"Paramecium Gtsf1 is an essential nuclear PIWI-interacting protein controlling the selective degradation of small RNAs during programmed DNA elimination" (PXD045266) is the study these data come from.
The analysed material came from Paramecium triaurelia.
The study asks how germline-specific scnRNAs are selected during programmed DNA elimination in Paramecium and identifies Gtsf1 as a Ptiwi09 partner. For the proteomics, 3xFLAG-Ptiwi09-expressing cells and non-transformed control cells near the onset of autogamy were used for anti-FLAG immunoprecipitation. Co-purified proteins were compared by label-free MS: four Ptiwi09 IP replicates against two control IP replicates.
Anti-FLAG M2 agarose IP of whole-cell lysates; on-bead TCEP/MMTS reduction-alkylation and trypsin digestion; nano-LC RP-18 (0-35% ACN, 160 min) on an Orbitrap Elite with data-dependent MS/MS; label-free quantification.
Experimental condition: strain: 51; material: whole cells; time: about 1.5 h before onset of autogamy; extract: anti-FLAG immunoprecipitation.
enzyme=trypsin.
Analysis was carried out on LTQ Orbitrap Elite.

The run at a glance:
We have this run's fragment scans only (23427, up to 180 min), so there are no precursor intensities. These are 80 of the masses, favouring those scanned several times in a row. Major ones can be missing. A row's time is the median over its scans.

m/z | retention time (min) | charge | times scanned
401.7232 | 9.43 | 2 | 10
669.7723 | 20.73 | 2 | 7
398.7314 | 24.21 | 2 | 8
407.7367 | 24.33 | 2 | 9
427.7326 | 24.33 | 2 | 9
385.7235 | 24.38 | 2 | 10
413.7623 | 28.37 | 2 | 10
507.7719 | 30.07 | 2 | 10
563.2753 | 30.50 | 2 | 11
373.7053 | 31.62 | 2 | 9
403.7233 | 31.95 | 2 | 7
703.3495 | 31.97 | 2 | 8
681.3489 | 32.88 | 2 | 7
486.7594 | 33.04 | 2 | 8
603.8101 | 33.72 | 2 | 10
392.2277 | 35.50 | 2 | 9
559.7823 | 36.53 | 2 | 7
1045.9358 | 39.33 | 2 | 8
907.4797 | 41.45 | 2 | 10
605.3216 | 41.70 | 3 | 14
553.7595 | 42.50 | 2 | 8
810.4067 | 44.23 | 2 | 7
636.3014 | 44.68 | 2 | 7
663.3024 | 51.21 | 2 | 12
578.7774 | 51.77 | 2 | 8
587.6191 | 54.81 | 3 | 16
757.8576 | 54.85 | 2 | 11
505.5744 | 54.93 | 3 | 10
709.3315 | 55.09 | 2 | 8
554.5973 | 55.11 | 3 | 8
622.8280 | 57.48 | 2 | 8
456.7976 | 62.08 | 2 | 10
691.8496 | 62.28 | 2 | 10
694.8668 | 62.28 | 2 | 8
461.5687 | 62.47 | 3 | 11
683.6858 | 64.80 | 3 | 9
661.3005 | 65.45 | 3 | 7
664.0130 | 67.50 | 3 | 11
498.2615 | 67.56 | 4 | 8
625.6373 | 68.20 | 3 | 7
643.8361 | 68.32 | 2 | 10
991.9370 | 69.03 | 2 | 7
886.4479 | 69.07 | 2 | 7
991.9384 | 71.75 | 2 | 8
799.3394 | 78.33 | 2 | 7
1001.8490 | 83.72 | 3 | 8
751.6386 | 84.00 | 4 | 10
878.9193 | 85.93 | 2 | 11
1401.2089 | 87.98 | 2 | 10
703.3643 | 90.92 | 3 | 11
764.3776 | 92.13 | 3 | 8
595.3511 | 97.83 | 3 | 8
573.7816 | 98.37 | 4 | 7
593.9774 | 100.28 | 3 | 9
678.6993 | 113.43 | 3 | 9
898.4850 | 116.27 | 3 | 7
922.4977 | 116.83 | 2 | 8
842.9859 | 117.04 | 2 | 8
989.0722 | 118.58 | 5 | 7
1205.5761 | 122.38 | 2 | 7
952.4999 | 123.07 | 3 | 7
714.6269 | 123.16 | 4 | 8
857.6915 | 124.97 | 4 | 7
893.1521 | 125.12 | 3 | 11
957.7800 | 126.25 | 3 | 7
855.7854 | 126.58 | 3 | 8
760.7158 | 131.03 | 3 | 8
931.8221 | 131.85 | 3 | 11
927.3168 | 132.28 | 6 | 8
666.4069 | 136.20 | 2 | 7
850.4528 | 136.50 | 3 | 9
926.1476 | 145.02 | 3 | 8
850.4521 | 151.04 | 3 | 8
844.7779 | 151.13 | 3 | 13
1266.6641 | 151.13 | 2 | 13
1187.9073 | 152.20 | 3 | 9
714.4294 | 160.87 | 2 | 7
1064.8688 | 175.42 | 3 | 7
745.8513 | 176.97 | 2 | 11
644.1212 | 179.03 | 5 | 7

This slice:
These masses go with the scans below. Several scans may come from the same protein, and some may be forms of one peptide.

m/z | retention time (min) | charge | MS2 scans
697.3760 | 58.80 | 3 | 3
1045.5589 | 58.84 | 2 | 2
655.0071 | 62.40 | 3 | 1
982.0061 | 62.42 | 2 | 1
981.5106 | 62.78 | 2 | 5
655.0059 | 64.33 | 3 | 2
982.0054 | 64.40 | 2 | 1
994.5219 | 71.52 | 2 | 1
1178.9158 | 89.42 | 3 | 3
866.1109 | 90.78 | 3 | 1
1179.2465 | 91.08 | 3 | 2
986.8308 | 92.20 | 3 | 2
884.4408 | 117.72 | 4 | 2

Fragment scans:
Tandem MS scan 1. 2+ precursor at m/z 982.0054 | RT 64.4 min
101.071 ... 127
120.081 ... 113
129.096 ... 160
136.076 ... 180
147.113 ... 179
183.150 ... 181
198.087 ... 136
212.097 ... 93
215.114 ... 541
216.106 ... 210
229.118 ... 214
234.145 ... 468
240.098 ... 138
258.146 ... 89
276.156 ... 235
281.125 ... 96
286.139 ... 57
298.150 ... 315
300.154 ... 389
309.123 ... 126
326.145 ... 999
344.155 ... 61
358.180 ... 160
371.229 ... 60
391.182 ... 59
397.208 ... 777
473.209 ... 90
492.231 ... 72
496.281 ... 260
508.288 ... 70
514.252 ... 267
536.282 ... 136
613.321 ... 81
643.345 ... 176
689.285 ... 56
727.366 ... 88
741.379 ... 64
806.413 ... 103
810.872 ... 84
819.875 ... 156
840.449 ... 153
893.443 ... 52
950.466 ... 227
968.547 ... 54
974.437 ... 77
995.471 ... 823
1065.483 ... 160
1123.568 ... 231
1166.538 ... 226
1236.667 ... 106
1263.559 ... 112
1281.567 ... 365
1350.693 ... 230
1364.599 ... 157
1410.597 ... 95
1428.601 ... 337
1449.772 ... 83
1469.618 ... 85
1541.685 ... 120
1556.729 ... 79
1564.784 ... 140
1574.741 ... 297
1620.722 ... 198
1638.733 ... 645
Ion assignments: 995.471: y9; 300.154: b3; 514.252: b5; 276.156: y2; 1123.568: y10; 1350.693: y12; 229.118: b2; 147.113: y1; 840.449: b8; 1564.784: y14; 120.081: F immonium; 258.146: y2-H2O; 727.366: b7; 1449.772: y13; 613.321: b6; 492.231: y4; 391.182: y3; 286.139: internal AVD; 968.547: b9
Proposed peptides:
1. VEAVDVNLKPASTFTN[Deamidated]EK 99%

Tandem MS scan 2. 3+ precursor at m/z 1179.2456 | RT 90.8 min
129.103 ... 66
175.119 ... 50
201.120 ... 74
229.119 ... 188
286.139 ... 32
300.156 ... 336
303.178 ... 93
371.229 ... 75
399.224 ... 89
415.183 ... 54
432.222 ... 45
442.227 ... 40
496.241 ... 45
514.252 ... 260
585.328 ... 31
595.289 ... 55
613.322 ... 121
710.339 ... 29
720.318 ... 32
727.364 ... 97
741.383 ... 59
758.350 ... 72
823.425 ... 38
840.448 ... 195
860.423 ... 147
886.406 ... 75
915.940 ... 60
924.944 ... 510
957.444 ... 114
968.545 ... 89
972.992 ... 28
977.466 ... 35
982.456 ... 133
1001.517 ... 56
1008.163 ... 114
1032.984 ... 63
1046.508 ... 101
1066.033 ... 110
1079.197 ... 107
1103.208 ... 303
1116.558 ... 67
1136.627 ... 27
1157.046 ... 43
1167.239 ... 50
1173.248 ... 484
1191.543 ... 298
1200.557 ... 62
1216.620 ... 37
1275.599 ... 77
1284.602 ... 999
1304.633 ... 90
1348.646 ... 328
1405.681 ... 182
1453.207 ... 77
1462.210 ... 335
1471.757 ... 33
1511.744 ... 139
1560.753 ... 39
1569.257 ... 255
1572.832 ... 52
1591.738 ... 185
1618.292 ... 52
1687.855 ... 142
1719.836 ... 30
Relative to scan 1, the neutral mass is about 1572.72 Da heavier. Shared peaks include scan 1's b2, b3, b5, b6, b7, b8 and b9. Shifted by that mass: that scan's y1 to 1719.836 (y14 here).
Ion assignments: 1284.602: y22²⁺; 924.944: y15²⁺; 1173.248: prec-H2O³⁺; 300.156: b3; 1462.210: y25²⁺; 1348.646: y23²⁺; 1103.208: y29³⁺; 1191.543: y9; 514.252: b5; 1569.257: y27²⁺; 840.448: b8; 229.119: b2; 1591.738: y13; 1405.681: y11; 860.423: y14²⁺; 1687.855: b16; 1511.744: y26²⁺; 982.456: y16²⁺; 613.322: b6; 957.444: y7; 1066.033: b20²⁺; 727.364: b7; 303.178: y2; 1304.633: y10; 399.224: b4; 968.545: b9; 1453.207: y25-H2O²⁺; 1275.599: y22-H2O²⁺; 371.229: a4; 886.406: y6; 758.350: y5; 1116.558: b21²⁺; 1032.984: y17²⁺; 1200.557: y20²⁺; 915.940: y15-H2O²⁺; 1001.517: b19²⁺; 595.289: y4; 415.183: internal EAVD; 1572.832: b15; 175.119: y1; 496.241: b5-H2O; 432.222: y3; 1157.046: y19²⁺; 1560.753: y27-NH3²⁺; 823.425: b8-NH3; 1216.620: b23²⁺; 286.139: internal AVD; 585.328: a6; 1719.836: y14; 710.339: b7-NH3; 972.992: b18²⁺; 1136.627: b11
Proposed peptides:
1. VEAVDVNLKPASTFTN[Deamidated]EKGETISFAQYYEQR 98%

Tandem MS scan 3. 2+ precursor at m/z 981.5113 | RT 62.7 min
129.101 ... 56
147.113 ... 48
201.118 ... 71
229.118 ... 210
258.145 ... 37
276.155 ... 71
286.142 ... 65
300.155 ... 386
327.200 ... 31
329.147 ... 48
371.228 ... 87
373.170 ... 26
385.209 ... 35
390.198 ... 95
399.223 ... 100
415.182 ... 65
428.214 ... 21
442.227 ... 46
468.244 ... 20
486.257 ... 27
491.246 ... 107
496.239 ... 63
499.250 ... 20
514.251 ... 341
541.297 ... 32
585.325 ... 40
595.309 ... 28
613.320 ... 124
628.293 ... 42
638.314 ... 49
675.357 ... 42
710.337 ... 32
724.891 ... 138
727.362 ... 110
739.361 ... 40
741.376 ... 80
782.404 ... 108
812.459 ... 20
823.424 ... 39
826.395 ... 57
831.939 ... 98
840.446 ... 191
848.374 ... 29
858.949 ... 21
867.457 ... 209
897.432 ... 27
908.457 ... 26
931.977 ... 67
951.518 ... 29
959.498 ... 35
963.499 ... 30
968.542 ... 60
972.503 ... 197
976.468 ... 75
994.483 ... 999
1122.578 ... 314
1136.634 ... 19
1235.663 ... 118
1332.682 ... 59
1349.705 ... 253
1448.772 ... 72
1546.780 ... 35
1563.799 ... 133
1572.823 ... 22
Compared with scan 1, this peptide measures about 0.99 Da lighter. The peaks in common include that scan's b3, b5, b6, b7, b8, b9, y1 and y2. Shifted by that mass: that scan's y3 to 390.198, y4 to 491.246, y9 to 994.483, y10 to 1122.578, y12 to 1349.705.
Ion assignments: 994.483: y9; 300.155: b3; 514.251: b5; 1122.578: y10; 1349.705: y12; 229.118: b2; 867.457: y16²⁺; 972.503: prec-H2O²⁺; 840.446: b8; 724.891: y13²⁺; 1563.799: y14; 613.320: b6; 1235.663: y11; 727.362: b7; 782.404: y14²⁺; 491.246: y4; 399.223: b4; 831.939: y15²⁺; 390.198: y3; 371.228: a4; 976.468: y9-H2O; 1448.772: y13; 276.155: y2; 931.977: y17²⁺; 286.142: internal AVD; 415.182: internal EAVD; 496.239: b5-H2O; 968.542: b9; 1332.682: y12-NH3; 826.395: y7; 129.101: y1-H2O; 638.314: y5; 147.113: y1; 329.147: internal DVN; 442.227: internal DVNL; 675.357: y12²⁺; 585.325: a6; 739.361: y6; 823.424: b8-NH3; 258.145: y2-H2O; 385.209: internal AVDV; 1546.780: y14-NH3; 710.337: b7-NH3; 327.200: internal VNL; 951.518: b9-NH3; 595.309: b6-H2O; 897.432: y8; 486.257: a5; 908.457: b17²⁺; 373.170: y3-NH3; 1572.823: b15; 858.949: y16-NH3²⁺; 428.214: internal VDVN; 1136.634: b11
Proposed peptides:
1. VEAVDVNLKPASTFTNEK 99%

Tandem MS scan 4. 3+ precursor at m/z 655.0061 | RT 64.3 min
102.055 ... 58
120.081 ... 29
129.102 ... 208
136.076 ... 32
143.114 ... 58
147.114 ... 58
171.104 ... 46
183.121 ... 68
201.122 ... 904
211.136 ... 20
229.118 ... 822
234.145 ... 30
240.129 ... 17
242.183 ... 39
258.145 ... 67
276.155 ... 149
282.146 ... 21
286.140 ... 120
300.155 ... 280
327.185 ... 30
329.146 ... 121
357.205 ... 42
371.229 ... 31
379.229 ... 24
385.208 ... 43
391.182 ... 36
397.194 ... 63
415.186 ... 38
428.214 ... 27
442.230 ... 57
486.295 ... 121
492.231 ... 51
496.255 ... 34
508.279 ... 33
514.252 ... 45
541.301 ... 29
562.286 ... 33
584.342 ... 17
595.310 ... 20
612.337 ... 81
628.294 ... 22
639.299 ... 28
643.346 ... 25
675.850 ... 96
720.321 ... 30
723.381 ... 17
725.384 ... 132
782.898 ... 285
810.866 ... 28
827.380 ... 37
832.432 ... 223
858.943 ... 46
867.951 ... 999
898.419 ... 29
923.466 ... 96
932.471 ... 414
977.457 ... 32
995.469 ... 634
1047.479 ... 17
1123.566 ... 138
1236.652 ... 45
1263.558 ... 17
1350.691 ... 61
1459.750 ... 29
Same neutral mass as scan 1, at another charge and at about the same time. The peaks in common include scan 1's b5, y1, y2, y3, y4, y9, y10 and y12.
Ion assignments: 867.951: y16²⁺; 201.122: a2; 229.118: b2; 995.469: y9; 932.471: y17²⁺; 782.898: y14²⁺; 300.155: b3; 832.432: y15²⁺; 129.102: y1-H2O; 276.155: y2; 1123.566: y10; 725.384: y13²⁺; 329.146: internal DVN; 286.140: internal AVD; 923.466: y17-H2O²⁺; 675.850: y12²⁺; 612.337: b12²⁺; 258.145: y2-H2O; 1350.691: y12; 102.055: E immonium; 147.114: y1; 442.230: internal DVNL; 492.231: y4; 858.943: y16-H2O²⁺; 514.252: b5; 1236.652: y11; 385.208: internal AVDV; 415.186: internal EAVD; 827.380: y7; 391.182: y3; 562.286: y10²⁺; 977.457: y9-H2O; 898.419: y8; 120.081: F immonium; 639.299: y5; 428.214: internal VDVN; 282.146: b3-H2O; 595.310: b6-H2O
Proposed peptides:
1. VEAVDVNLKPASTFTN[Deamidated]EK 99%

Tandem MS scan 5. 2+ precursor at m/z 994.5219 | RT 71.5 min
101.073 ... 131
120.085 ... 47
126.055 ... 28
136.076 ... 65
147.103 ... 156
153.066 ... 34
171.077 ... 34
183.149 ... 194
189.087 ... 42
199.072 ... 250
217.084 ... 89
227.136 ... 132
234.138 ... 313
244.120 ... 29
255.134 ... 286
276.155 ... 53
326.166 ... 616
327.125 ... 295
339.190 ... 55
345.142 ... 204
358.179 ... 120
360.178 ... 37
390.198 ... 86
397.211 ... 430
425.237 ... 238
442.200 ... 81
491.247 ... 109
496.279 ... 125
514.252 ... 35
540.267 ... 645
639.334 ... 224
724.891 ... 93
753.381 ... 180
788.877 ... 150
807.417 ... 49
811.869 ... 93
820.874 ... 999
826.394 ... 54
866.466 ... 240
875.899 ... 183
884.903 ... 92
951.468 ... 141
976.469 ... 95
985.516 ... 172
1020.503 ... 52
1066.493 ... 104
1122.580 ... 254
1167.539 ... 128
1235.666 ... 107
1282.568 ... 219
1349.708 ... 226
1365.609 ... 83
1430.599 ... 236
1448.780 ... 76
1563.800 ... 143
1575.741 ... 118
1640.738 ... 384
Relative to scan 3, this peptide measures about 26.02 Da heavier. Shared peaks include that scan's y4, y7, y10, y11, y12, y13, y13²⁺ and y14. Moved by the same mass: that scan's b2 to 255.134, b4 to 425.237, b5 to 540.267, b6 to 639.334, b7 to 753.381.
Ion assignments: 540.267: b5; 255.134: b2; 1122.580: y10; 866.466: b8; 425.237: b4; 1349.708: y12; 639.334: b6; 345.142: internal TNE; 753.381: b7; 985.516: prec-H2O²⁺; 1563.800: y14; 227.136: a2; 491.247: y4; 1235.666: y11; 976.469: y9-H2O; 724.891: y13²⁺; 390.198: y3; 1448.780: y13; 826.394: y7; 276.155: y2; 189.087: internal ST; 171.077: internal ST-H2O
Proposed peptides:
1. [Delta:H(2)C(2)]-VEAVDVNLKPASTFTNEK 90%

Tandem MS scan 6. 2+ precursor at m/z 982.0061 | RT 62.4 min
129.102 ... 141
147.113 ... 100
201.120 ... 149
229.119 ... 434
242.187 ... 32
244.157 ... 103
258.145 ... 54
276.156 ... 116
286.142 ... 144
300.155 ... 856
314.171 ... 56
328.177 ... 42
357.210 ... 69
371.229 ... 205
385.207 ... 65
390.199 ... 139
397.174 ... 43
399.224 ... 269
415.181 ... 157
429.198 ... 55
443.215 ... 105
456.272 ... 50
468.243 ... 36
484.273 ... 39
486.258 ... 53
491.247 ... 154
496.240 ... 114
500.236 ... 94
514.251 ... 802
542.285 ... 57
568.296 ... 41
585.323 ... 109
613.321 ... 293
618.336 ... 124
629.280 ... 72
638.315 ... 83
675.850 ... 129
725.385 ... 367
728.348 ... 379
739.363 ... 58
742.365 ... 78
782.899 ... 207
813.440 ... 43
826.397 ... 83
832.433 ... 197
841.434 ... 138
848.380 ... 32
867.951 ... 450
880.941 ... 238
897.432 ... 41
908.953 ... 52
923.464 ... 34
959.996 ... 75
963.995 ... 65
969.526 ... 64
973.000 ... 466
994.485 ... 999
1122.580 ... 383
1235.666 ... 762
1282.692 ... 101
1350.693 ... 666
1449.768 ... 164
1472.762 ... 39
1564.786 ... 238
The same neutral mass as scan 4, at another charge, but 2 min earlier. A modification may sit on another residue here, which would move the fragments between the two sites. Shared peaks include that scan's y1, y2, y12, y12²⁺, y13²⁺, y14²⁺, y15²⁺ and y16²⁺.
Ion assignments: 994.485: y9; 300.155: b3; 514.251: b5; 1235.666: y11; 1350.693: y12; 973.000: prec-H2O²⁺; 867.951: y16²⁺; 229.119: b2; 1122.580: y10; 728.348: b7; 725.385: y13²⁺; 613.321: b6; 399.224: b4; 1564.786: y14; 782.899: y14²⁺; 371.229: a4; 832.433: y15²⁺; 1449.768: y13; 415.181: internal EAVD; 491.247: y4; 286.142: internal AVD; 129.102: y1-H2O; 390.199: y3; 841.434: b8; 675.850: y12²⁺; 618.336: y11²⁺; 276.156: y2; 496.240: b5-H2O; 585.323: a6; 443.215: internal DVN[Deamidated]L; 147.113: y1; 638.315: y5; 826.397: y7; 385.207: internal AVDV; 969.526: b9; 739.363: y6; 314.171: internal VDV; 429.198: internal VDVN[Deamidated]; 258.145: y2-H2O; 486.258: a5; 908.953: b17²⁺; 813.440: a8; 897.432: y8; 1472.762: b14; 923.464: y17-H2O²⁺; 242.187: internal LK
Proposed peptides:
1. VEAVDVN[Deamidated]LKPASTFTNEK 99%

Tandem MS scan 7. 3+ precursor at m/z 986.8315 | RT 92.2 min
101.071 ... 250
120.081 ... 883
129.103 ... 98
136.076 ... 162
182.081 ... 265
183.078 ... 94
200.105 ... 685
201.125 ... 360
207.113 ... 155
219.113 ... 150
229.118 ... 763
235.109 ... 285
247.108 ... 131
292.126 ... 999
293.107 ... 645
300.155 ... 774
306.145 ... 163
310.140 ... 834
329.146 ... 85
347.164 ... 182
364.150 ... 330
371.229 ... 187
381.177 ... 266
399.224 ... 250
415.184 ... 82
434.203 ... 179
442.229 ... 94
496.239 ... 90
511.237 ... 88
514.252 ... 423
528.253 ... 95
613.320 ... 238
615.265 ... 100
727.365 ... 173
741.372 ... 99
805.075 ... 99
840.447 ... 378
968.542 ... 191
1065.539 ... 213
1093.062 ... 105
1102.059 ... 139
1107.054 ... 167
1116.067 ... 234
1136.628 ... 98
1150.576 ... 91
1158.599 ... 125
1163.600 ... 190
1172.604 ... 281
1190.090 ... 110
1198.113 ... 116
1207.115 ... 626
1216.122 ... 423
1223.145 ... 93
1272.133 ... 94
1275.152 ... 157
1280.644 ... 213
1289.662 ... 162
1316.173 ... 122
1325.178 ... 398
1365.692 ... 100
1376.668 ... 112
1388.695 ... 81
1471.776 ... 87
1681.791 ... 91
Against scan 3, this peptide measures about 996.46 Da heavier. Shared peaks include scan 3's b3, b4, b5, b6, b7, b8, b9 and b11. Moved by the same mass, divided by the ion's charge: that scan's y14²⁺ to 1280.644 (y23²⁺ here), y16²⁺ to 1365.692 (y25²⁺ here).
Ion assignments: 120.081: F immonium; 310.140: y2; 300.155: b3; 229.118: b2; 200.105: internal AQ; 1207.115: b23-H2O²⁺; 1216.122: b23²⁺; 514.252: b5; 1325.178: b25²⁺; 840.447: b8; 201.125: a2; 364.150: y3-NH3; 235.109: internal SF; 1172.604: b22²⁺; 381.177: y3; 182.081: y1; 399.224: b4; 101.071: Q immonium; 613.320: b6; 1116.067: b21²⁺; 1065.539: b20²⁺; 1280.644: y23²⁺; 968.542: b9; 1163.600: b22-H2O²⁺; 371.229: a4; 434.203: internal SFAQ; 727.365: b7; 1107.054: b21-H2O²⁺; 306.145: internal SFA; 136.076: Y immonium; 1289.662: b24²⁺; 207.113: internal SF-CO; 219.113: internal FA; 1316.173: b25-H2O²⁺; 1365.692: y25²⁺; 1136.628: b11; 1272.133: y23-NH3²⁺; 442.229: internal DVNL; 496.239: b5-H2O; 1471.776: b14; 329.146: internal DVN; 415.184: internal EAVD
Proposed peptides:
1. VEAVDVNLKPASTFTNEKGETISFAQY 99%

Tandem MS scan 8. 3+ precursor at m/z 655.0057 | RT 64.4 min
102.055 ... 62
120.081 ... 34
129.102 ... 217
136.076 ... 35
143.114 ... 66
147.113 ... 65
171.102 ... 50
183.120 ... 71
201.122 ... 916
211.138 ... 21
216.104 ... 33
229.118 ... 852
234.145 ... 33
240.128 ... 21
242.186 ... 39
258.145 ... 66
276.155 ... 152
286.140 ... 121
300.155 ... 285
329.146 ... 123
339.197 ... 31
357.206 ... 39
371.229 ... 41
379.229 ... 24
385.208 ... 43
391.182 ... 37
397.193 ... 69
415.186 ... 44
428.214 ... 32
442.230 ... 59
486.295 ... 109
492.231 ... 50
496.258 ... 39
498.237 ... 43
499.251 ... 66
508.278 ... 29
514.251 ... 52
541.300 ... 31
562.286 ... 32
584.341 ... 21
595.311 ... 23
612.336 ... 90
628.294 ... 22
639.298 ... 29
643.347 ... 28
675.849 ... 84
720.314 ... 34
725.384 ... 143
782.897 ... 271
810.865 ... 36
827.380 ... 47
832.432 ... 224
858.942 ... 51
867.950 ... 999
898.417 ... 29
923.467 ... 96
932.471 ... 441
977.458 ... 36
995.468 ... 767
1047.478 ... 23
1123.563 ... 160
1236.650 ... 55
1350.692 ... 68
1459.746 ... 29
Same neutral mass as scan 1, at another charge and at about the same time. The peaks in common include scan 1's b5, y1, y2, y3, y4, y9, y10 and y12.
Ion assignments: 867.950: y16²⁺; 201.122: a2; 229.118: b2; 995.468: y9; 932.471: y17²⁺; 300.155: b3; 782.897: y14²⁺; 832.432: y15²⁺; 129.102: y1-H2O; 1123.563: y10; 276.155: y2; 725.384: y13²⁺; 329.146: internal DVN; 286.140: internal AVD; 923.467: y17-H2O²⁺; 612.336: b12²⁺; 675.849: y12²⁺; 1350.692: y12; 258.145: y2-H2O; 147.113: y1; 102.055: E immonium; 442.230: internal DVNL; 1236.650: y11; 514.251: b5; 858.942: y16-H2O²⁺; 492.231: y4; 827.380: y7; 385.208: internal AVDV; 498.237: y9²⁺; 242.186: internal LK; 391.182: y3; 977.458: y9-H2O; 120.081: F immonium; 562.286: y10²⁺; 428.214: internal VDVN; 898.417: y8; 639.298: y5; 595.311: b6-H2O
Proposed peptides:
1. VEAVDVNLKPASTFTN[Deamidated]EK 99%

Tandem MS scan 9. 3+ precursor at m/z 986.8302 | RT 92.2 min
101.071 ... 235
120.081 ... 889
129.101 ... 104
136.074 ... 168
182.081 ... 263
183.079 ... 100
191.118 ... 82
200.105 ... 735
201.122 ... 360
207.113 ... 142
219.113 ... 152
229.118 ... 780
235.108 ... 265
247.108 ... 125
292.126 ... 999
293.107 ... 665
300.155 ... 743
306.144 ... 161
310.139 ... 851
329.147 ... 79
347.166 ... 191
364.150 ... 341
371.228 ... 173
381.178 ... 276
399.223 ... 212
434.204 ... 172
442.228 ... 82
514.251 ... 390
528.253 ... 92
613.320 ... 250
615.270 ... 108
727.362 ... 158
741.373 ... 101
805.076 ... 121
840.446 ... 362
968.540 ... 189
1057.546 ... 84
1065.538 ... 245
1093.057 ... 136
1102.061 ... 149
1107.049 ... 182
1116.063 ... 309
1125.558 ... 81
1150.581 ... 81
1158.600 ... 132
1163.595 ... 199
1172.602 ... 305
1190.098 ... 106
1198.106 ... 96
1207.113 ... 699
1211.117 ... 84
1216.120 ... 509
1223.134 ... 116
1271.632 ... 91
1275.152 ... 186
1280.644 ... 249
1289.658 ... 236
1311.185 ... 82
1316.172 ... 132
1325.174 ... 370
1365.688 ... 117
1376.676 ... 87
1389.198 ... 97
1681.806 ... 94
Same precursor as scan 7 and at about the same time. Recurring here: that scan's b22²⁺, b23²⁺, b24²⁺, b25²⁺, y1, y2, y3 and y25²⁺.
Ion assignments: 120.081: F immonium; 310.139: y2; 229.118: b2; 300.155: b3; 200.105: internal AQ; 1207.113: b23-H2O²⁺; 1216.120: b23²⁺; 514.251: b5; 1325.174: b25²⁺; 840.446: b8; 201.122: a2; 364.150: y3-NH3; 1116.063: b21²⁺; 1172.602: b22²⁺; 381.178: y3; 235.108: internal SF; 182.081: y1; 613.320: b6; 1065.538: b20²⁺; 1289.658: b24²⁺; 101.071: Q immonium; 399.223: b4; 1163.595: b22-H2O²⁺; 968.540: b9; 1107.049: b21-H2O²⁺; 371.228: a4; 434.204: internal SFAQ; 136.074: Y immonium; 306.144: internal SFA; 727.362: b7; 219.113: internal FA; 207.113: internal SF-CO; 1316.172: b25-H2O²⁺; 1365.688: y25²⁺; 1389.198: b26²⁺; 1271.632: y23-H2O²⁺; 442.228: internal DVNL; 191.118: internal FA-CO; 1125.558: y10-H2O; 329.147: internal DVN
Proposed peptides:
1. VEAVDVNLKPASTFTNEKGETISFAQY 99%

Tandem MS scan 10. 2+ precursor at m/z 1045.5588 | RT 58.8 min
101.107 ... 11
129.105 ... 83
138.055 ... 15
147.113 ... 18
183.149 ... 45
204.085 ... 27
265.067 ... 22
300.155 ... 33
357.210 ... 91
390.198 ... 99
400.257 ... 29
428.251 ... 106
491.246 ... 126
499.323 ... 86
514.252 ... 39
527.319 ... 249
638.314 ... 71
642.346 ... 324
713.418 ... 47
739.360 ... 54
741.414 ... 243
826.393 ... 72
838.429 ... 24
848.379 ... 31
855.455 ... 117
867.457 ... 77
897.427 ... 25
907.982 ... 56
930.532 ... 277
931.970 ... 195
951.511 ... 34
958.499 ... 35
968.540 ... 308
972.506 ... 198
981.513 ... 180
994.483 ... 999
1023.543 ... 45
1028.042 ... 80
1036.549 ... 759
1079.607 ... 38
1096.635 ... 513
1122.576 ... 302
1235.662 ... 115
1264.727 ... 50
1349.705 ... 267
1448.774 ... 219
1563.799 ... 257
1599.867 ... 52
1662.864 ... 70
Against scan 3, this peptide measures about 128.09 Da heavier. Recurring here: that scan's y9, y10, y11, y12, y13, y14, y16²⁺ and y17²⁺. Moved by the same mass: scan 3's b2 to 357.210 (b3 here), b3 to 428.251 (b4 here), b4 to 527.319 (b5 here), b5 to 642.346 (b6 here), b6 to 741.414 (b7 here).
Ion assignments: 994.483: y9; 1036.549: prec-H2O²⁺; 1096.635: b10; 642.346: b6; 968.540: b9; 1122.576: y10; 1349.705: y12; 1563.799: y14; 527.319: b5; 741.414: b7; 1448.774: y13; 972.506: b18²⁺; 931.970: y17²⁺; 981.513: y18²⁺; 491.246: y4; 855.455: b8; 1235.662: y11; 428.251: b4; 390.198: y3; 357.210: b3; 499.323: a5; 867.457: y16²⁺; 826.393: y7; 638.314: y5; 1662.864: y15; 907.982: b17²⁺; 739.360: y6; 1599.867: b15; 1264.727: b12; 713.418: a7; 1079.607: b10-NH3; 951.511: b9-NH3; 300.155: internal VEA; 400.257: a4; 897.427: y8; 838.429: b8-NH3; 147.113: y1; 101.107: a1
Proposed peptides:
1. KVEAVDVNLKPASTFTNEK 99%

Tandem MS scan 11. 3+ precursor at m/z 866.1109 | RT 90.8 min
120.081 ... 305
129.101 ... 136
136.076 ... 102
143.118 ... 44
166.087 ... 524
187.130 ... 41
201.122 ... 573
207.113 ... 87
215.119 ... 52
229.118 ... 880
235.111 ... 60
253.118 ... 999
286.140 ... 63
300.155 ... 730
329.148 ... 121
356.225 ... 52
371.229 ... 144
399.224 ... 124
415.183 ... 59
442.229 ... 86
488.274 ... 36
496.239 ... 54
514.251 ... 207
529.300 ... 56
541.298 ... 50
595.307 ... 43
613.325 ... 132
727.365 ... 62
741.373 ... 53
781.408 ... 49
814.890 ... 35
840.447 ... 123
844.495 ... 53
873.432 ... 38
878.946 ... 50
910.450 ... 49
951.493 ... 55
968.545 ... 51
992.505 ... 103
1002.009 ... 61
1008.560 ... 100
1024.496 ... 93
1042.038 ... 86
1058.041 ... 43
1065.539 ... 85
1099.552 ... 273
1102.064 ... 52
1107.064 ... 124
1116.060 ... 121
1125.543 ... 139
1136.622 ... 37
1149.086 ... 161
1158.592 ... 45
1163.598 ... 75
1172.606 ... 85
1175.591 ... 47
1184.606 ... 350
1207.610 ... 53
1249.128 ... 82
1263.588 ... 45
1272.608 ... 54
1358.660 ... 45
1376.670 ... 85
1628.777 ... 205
Relative to scan 9, this peptide measures about 362.16 Da lighter. The peaks in common include scan 9's b5, b6, b7, b8, b9, b20²⁺, b21²⁺ and b22²⁺. Shifted by that mass, divided by the ion's charge: that scan's y25²⁺ to 1184.606 (y22²⁺ here).
Ion assignments: 253.118: y2; 229.118: b2; 300.155: b3; 201.122: a2; 166.087: y1; 1184.606: y22²⁺; 120.081: F immonium; 1099.552: y20²⁺; 514.251: b5; 1628.777: y15; 1149.086: y21²⁺; 371.229: a4; 1125.543: y10; 613.325: b6; 399.224: b4; 1107.064: b21-H2O²⁺; 840.447: b8; 1116.060: b21²⁺; 329.148: internal DVN; 992.505: y18²⁺; 1024.496: y9; 1042.038: y19²⁺; 442.229: internal DVNL; 1065.539: b20²⁺; 1172.606: b22²⁺; 1249.128: y23²⁺; 1163.598: b22-H2O²⁺; 286.140: internal AVD; 727.365: b7; 415.183: internal EAVD; 1272.608: y11; 496.239: b5-H2O; 1207.610: b23-NH3²⁺; 968.545: b9; 878.946: y16²⁺; 781.408: y7; 910.450: y8; 1175.591: y22-H2O²⁺; 595.307: b6-H2O; 1136.622: b11; 814.890: y15²⁺
Proposed peptides:
1. VEAVDVNLKPASTFTNEKGETISF 99%

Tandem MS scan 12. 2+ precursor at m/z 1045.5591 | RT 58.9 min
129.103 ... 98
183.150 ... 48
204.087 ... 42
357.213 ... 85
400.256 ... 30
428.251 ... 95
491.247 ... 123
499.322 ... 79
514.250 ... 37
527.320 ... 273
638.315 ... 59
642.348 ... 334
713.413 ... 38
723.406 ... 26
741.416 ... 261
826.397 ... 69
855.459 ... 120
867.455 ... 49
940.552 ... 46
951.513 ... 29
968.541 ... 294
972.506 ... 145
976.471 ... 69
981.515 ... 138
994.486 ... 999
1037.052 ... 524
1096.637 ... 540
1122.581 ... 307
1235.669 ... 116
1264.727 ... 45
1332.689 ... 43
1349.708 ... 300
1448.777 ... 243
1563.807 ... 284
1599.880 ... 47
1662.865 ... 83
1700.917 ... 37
Same precursor as scan 10 and at about the same time. The peaks in common include scan 10's y10, y11, y12, y13, y14, y15, y16²⁺ and y18²⁺.
Ion assignments: 994.486: y9; 1096.637: b10; 1037.052: prec-NH3²⁺; 642.348: b6; 1122.581: y10; 1349.708: y12; 968.541: b9; 1563.807: y14; 527.320: b5; 741.416: b7; 1448.777: y13; 972.506: b18²⁺; 981.515: y18²⁺; 491.247: y4; 855.459: b8; 1235.669: y11; 129.103: y1-H2O; 428.251: b4; 357.213: b3; 1662.865: y15; 499.322: a5; 976.471: y9-H2O; 826.397: y7; 638.315: y5; 867.455: y16²⁺; 1599.880: b15; 940.552: a9; 1264.727: b12; 1332.689: y12-NH3; 1700.917: b16; 400.256: a4; 951.513: b9-NH3; 723.406: b7-H2O
Proposed peptides:
1. KVEAVDVNLKPASTFTNEK 99%

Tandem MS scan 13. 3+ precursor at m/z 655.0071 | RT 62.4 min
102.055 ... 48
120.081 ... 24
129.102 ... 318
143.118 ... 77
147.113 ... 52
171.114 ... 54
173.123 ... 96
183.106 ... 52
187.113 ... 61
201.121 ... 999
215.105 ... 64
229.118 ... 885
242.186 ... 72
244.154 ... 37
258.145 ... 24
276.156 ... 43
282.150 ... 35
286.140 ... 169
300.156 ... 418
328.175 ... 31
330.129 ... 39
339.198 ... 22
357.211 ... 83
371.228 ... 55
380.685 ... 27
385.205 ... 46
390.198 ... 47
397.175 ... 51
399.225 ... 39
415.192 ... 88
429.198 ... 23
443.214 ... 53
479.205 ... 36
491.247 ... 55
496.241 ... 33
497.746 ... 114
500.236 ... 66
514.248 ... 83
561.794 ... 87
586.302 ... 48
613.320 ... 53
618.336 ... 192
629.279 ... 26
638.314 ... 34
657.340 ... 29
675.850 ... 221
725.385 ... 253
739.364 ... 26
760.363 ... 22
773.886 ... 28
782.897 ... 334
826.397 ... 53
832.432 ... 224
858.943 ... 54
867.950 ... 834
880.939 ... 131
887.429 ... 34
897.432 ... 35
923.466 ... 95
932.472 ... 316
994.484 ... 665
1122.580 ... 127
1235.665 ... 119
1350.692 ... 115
The same neutral mass as scan 6, at another charge and at about the same time. Recurring here: scan 6's y11, y11²⁺, y12, y12²⁺, y13²⁺, y14²⁺, y15²⁺ and y16²⁺.
Ion assignments: 201.121: a2; 229.118: b2; 867.950: y16²⁺; 994.484: y9; 300.156: b3; 782.897: y14²⁺; 129.102: y1-H2O; 932.472: y17²⁺; 725.385: y13²⁺; 832.432: y15²⁺; 675.850: y12²⁺; 618.336: y11²⁺; 286.140: internal AVD; 1122.580: y10; 1235.665: y11; 1350.692: y12; 497.746: y9²⁺; 923.466: y17-H2O²⁺; 561.794: y10²⁺; 357.211: internal N[Deamidated]LK; 514.248: b5; 143.118: internal AV-CO; 242.186: internal LK; 215.105: internal VD; 371.228: a4; 491.247: y4; 858.943: y16-H2O²⁺; 171.114: internal AV; 613.320: b6; 443.214: internal DVN[Deamidated]L; 826.397: y7; 147.113: y1; 102.055: E immonium; 390.198: y3; 385.205: internal AVDV; 276.156: y2; 330.129: internal DVN[Deamidated]; 399.225: b4; 897.432: y8; 638.314: y5; 496.241: b5-H2O; 773.886: y14-H2O²⁺; 739.364: y6; 258.145: y2-H2O; 120.081: F immonium; 429.198: internal VDVN[Deamidated]
Proposed peptides:
1. VEAVDVN[Deamidated]LKPASTFTNEK 99%

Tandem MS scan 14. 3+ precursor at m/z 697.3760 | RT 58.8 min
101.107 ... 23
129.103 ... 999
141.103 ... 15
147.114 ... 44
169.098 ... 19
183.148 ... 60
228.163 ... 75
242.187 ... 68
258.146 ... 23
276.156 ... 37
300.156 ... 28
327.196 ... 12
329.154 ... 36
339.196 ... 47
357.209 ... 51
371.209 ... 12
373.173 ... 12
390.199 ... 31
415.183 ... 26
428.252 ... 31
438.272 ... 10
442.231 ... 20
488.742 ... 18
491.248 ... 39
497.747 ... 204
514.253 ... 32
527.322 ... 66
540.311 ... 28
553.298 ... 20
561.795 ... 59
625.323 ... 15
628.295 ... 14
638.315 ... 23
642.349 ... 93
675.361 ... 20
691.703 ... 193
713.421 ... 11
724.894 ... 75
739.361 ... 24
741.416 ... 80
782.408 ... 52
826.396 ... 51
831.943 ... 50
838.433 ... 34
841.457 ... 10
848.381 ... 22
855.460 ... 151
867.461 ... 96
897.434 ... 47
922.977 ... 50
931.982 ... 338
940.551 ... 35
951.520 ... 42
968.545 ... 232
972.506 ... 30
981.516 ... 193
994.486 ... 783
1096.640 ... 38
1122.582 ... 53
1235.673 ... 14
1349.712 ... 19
Same neutral mass as scan 12, in a different charge state and at about the same time. Recurring here: that scan's y5, y7, y9, y10, y11, y12, y16²⁺ and y18²⁺.
Ion assignments: 129.103: y1-H2O; 994.486: y9; 931.982: y17²⁺; 968.545: b9; 497.747: y9²⁺; 981.516: y18²⁺; 691.703: prec-NH3³⁺; 855.460: b8; 867.461: y16²⁺; 642.349: b6; 741.416: b7; 724.894: y13²⁺; 242.187: internal LK; 527.322: b5; 561.795: y10²⁺; 1122.582: y10; 782.408: y14²⁺; 826.396: y7; 922.977: y17-H2O²⁺; 831.943: y15²⁺; 897.434: y8; 147.114: y1; 951.520: b9-NH3; 491.248: y4; 1096.640: b10; 276.156: y2; 940.551: a9; 838.433: b8-NH3; 390.199: y3; 428.252: b4; 972.506: b18²⁺; 540.311: b10-NH3²⁺; 300.156: internal VEA; 415.183: internal EAVD; 739.361: y6; 638.315: y5; 258.146: y2-H2O; 101.107: a1; 442.231: internal DVNL; 675.361: y12²⁺; 1349.712: y12; 169.098: internal PA; 488.742: y9-H2O²⁺; 141.103: internal PA-CO; 625.323: b6-NH3; 1235.673: y11; 371.209: b7²⁺; 373.173: y3-NH3; 713.421: a7
Proposed peptides:
1. KVEAVDVNLKPASTFTNEK 99%

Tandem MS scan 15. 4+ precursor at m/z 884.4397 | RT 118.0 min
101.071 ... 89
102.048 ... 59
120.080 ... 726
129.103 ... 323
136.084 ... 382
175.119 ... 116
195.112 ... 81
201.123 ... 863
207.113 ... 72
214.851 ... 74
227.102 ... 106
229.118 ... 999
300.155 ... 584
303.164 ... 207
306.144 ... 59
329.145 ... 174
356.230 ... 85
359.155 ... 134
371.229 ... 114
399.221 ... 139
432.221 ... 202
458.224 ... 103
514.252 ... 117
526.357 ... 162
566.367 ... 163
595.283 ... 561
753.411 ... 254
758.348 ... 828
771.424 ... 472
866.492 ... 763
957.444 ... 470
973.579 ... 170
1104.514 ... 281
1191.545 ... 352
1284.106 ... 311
Against scan 2, the neutral mass is about 0.99 Da lighter. Shared peaks include scan 2's b4, b5, y1, y3, y4, y5, y7 and y9. Moved by the same mass, divided by the ion's charge: that scan's y22²⁺ to 1284.106.
Ion assignments: 229.118: b2; 201.123: a2; 758.348: y5; 120.080: F immonium; 300.155: b3; 595.283: y4; 957.444: y7; 1191.545: y9; 1284.106: y22²⁺; 1104.514: y8; 432.221: y3; 329.145: internal DVN; 399.221: b4; 514.252: b5; 175.119: y1; 371.229: a4; 101.071: Q immonium; 356.230: internal NLK; 306.144: internal SFA
Proposed peptides:
1. VEAVDVNLKPASTFTNEKGETISFAQYYEQR 90%

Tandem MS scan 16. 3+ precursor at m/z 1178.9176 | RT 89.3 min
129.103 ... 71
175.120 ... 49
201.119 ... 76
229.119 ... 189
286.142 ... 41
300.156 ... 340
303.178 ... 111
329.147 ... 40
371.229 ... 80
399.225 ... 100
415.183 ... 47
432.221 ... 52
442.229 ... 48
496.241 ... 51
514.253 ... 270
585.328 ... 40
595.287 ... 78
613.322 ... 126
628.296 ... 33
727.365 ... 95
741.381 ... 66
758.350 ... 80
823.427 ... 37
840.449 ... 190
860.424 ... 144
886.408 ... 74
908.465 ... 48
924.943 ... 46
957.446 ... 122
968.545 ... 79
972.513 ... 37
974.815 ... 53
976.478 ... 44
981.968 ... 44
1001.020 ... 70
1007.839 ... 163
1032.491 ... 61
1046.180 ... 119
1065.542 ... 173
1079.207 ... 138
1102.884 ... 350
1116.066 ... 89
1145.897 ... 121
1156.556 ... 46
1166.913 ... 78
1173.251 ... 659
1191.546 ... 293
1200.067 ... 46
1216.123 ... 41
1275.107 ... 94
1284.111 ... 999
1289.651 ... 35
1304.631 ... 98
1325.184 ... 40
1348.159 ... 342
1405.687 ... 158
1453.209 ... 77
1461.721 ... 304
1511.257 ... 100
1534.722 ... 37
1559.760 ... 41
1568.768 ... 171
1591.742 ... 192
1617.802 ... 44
Same neutral mass as scan 15, in a different charge state, but 29 min earlier. Recurring here: scan 15's b5, y1, y3, y4, y5, y7, y9 and y22²⁺.
Ion assignments: 1284.111: y22²⁺; 1173.251: prec-NH3³⁺; 1102.884: y29³⁺; 1348.159: y23²⁺; 300.156: b3; 1461.721: y25²⁺; 1191.546: y9; 514.253: b5; 1591.742: y13; 840.449: b8; 229.119: b2; 1065.542: b20²⁺; 1568.768: y27²⁺; 1405.687: y11; 860.424: y14²⁺; 1079.207: y28³⁺; 613.322: b6; 957.446: y7; 1145.897: y30³⁺; 303.178: y2; 1511.257: y26²⁺; 399.225: b4; 1304.631: y10; 727.365: b7; 1275.107: y22-H2O²⁺; 1116.066: b21²⁺; 758.350: y5; 371.229: a4; 968.545: b9; 595.287: y4; 1453.209: y25-NH3²⁺; 886.408: y6; 1001.020: b19²⁺; 1032.491: y17²⁺; 432.221: y3; 496.241: b5-H2O; 175.120: y1; 908.465: b17²⁺; 442.229: internal DVNL; 415.183: internal EAVD; 1200.067: y20²⁺; 924.943: y15²⁺; 1156.556: y19²⁺; 981.968: y16²⁺; 286.142: internal AVD; 1216.123: b23²⁺; 1559.760: y27-H2O²⁺; 1325.184: b25²⁺; 585.328: a6; 329.147: internal DVN; 972.513: b18²⁺; 1534.722: y12; 823.427: b8-NH3; 1289.651: b24²⁺
Proposed peptides:
1. VEAVDVNLKPASTFTNEKGETISFAQYYEQR 99%

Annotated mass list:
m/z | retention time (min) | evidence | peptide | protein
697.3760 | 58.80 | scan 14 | KVEAVDVNLKPASTFTNEK | Uncharacterized protein (A0A8S1VPL6)
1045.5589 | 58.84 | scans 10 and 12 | KVEAVDVNLKPASTFTNEK | Uncharacterized protein (A0A8S1VPL6)
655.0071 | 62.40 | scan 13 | VEAVDVN[Deamidated]LKPASTFTNEK | Uncharacterized protein (A0A8S1VPL6)
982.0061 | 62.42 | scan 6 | VEAVDVN[Deamidated]LKPASTFTNEK | Uncharacterized protein (A0A8S1VPL6)
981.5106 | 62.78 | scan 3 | VEAVDVNLKPASTFTNEK | Uncharacterized protein (A0A8S1VPL6)
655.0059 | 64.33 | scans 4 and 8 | VEAVDVNLKPASTFTN[Deamidated]EK | Uncharacterized protein (A0A8S1VPL6)
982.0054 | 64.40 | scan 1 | VEAVDVNLKPASTFTN[Deamidated]EK | Uncharacterized protein (A0A8S1VPL6)
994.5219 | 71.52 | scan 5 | [Delta:H(2)C(2)]-VEAVDVNLKPASTFTNEK | Uncharacterized protein (A0A8S1VPL6)
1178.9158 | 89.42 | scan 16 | VEAVDVNLKPASTFTNEKGETISFAQYYEQR | Uncharacterized protein (A0A8S1VPL6)
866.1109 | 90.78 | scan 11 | VEAVDVNLKPASTFTNEKGETISF | Uncharacterized protein (A0A8S1VPL6)
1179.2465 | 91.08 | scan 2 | VEAVDVNLKPASTFTN[Deamidated]EKGETISFAQYYEQR | Uncharacterized protein (A0A8S1VPL6)
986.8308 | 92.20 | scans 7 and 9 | VEAVDVNLKPASTFTNEKGETISFAQY | Uncharacterized protein (A0A8S1VPL6)
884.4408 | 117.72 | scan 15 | VEAVDVNLKPASTFTNEKGETISFAQYYEQR | Uncharacterized protein (A0A8S1VPL6)

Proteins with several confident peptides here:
- Scans 1, 2, 3, 4, 5, 6, 7, 8, 9, 10, 11, 12, 13, 14, 15 and 16: 5 peptides of Uncharacterized protein (POCTA_138.1.T0710179, A0A8S1VPL6, Paramecium octaurelia). These scans cover residues 210-241 of its 774 residues.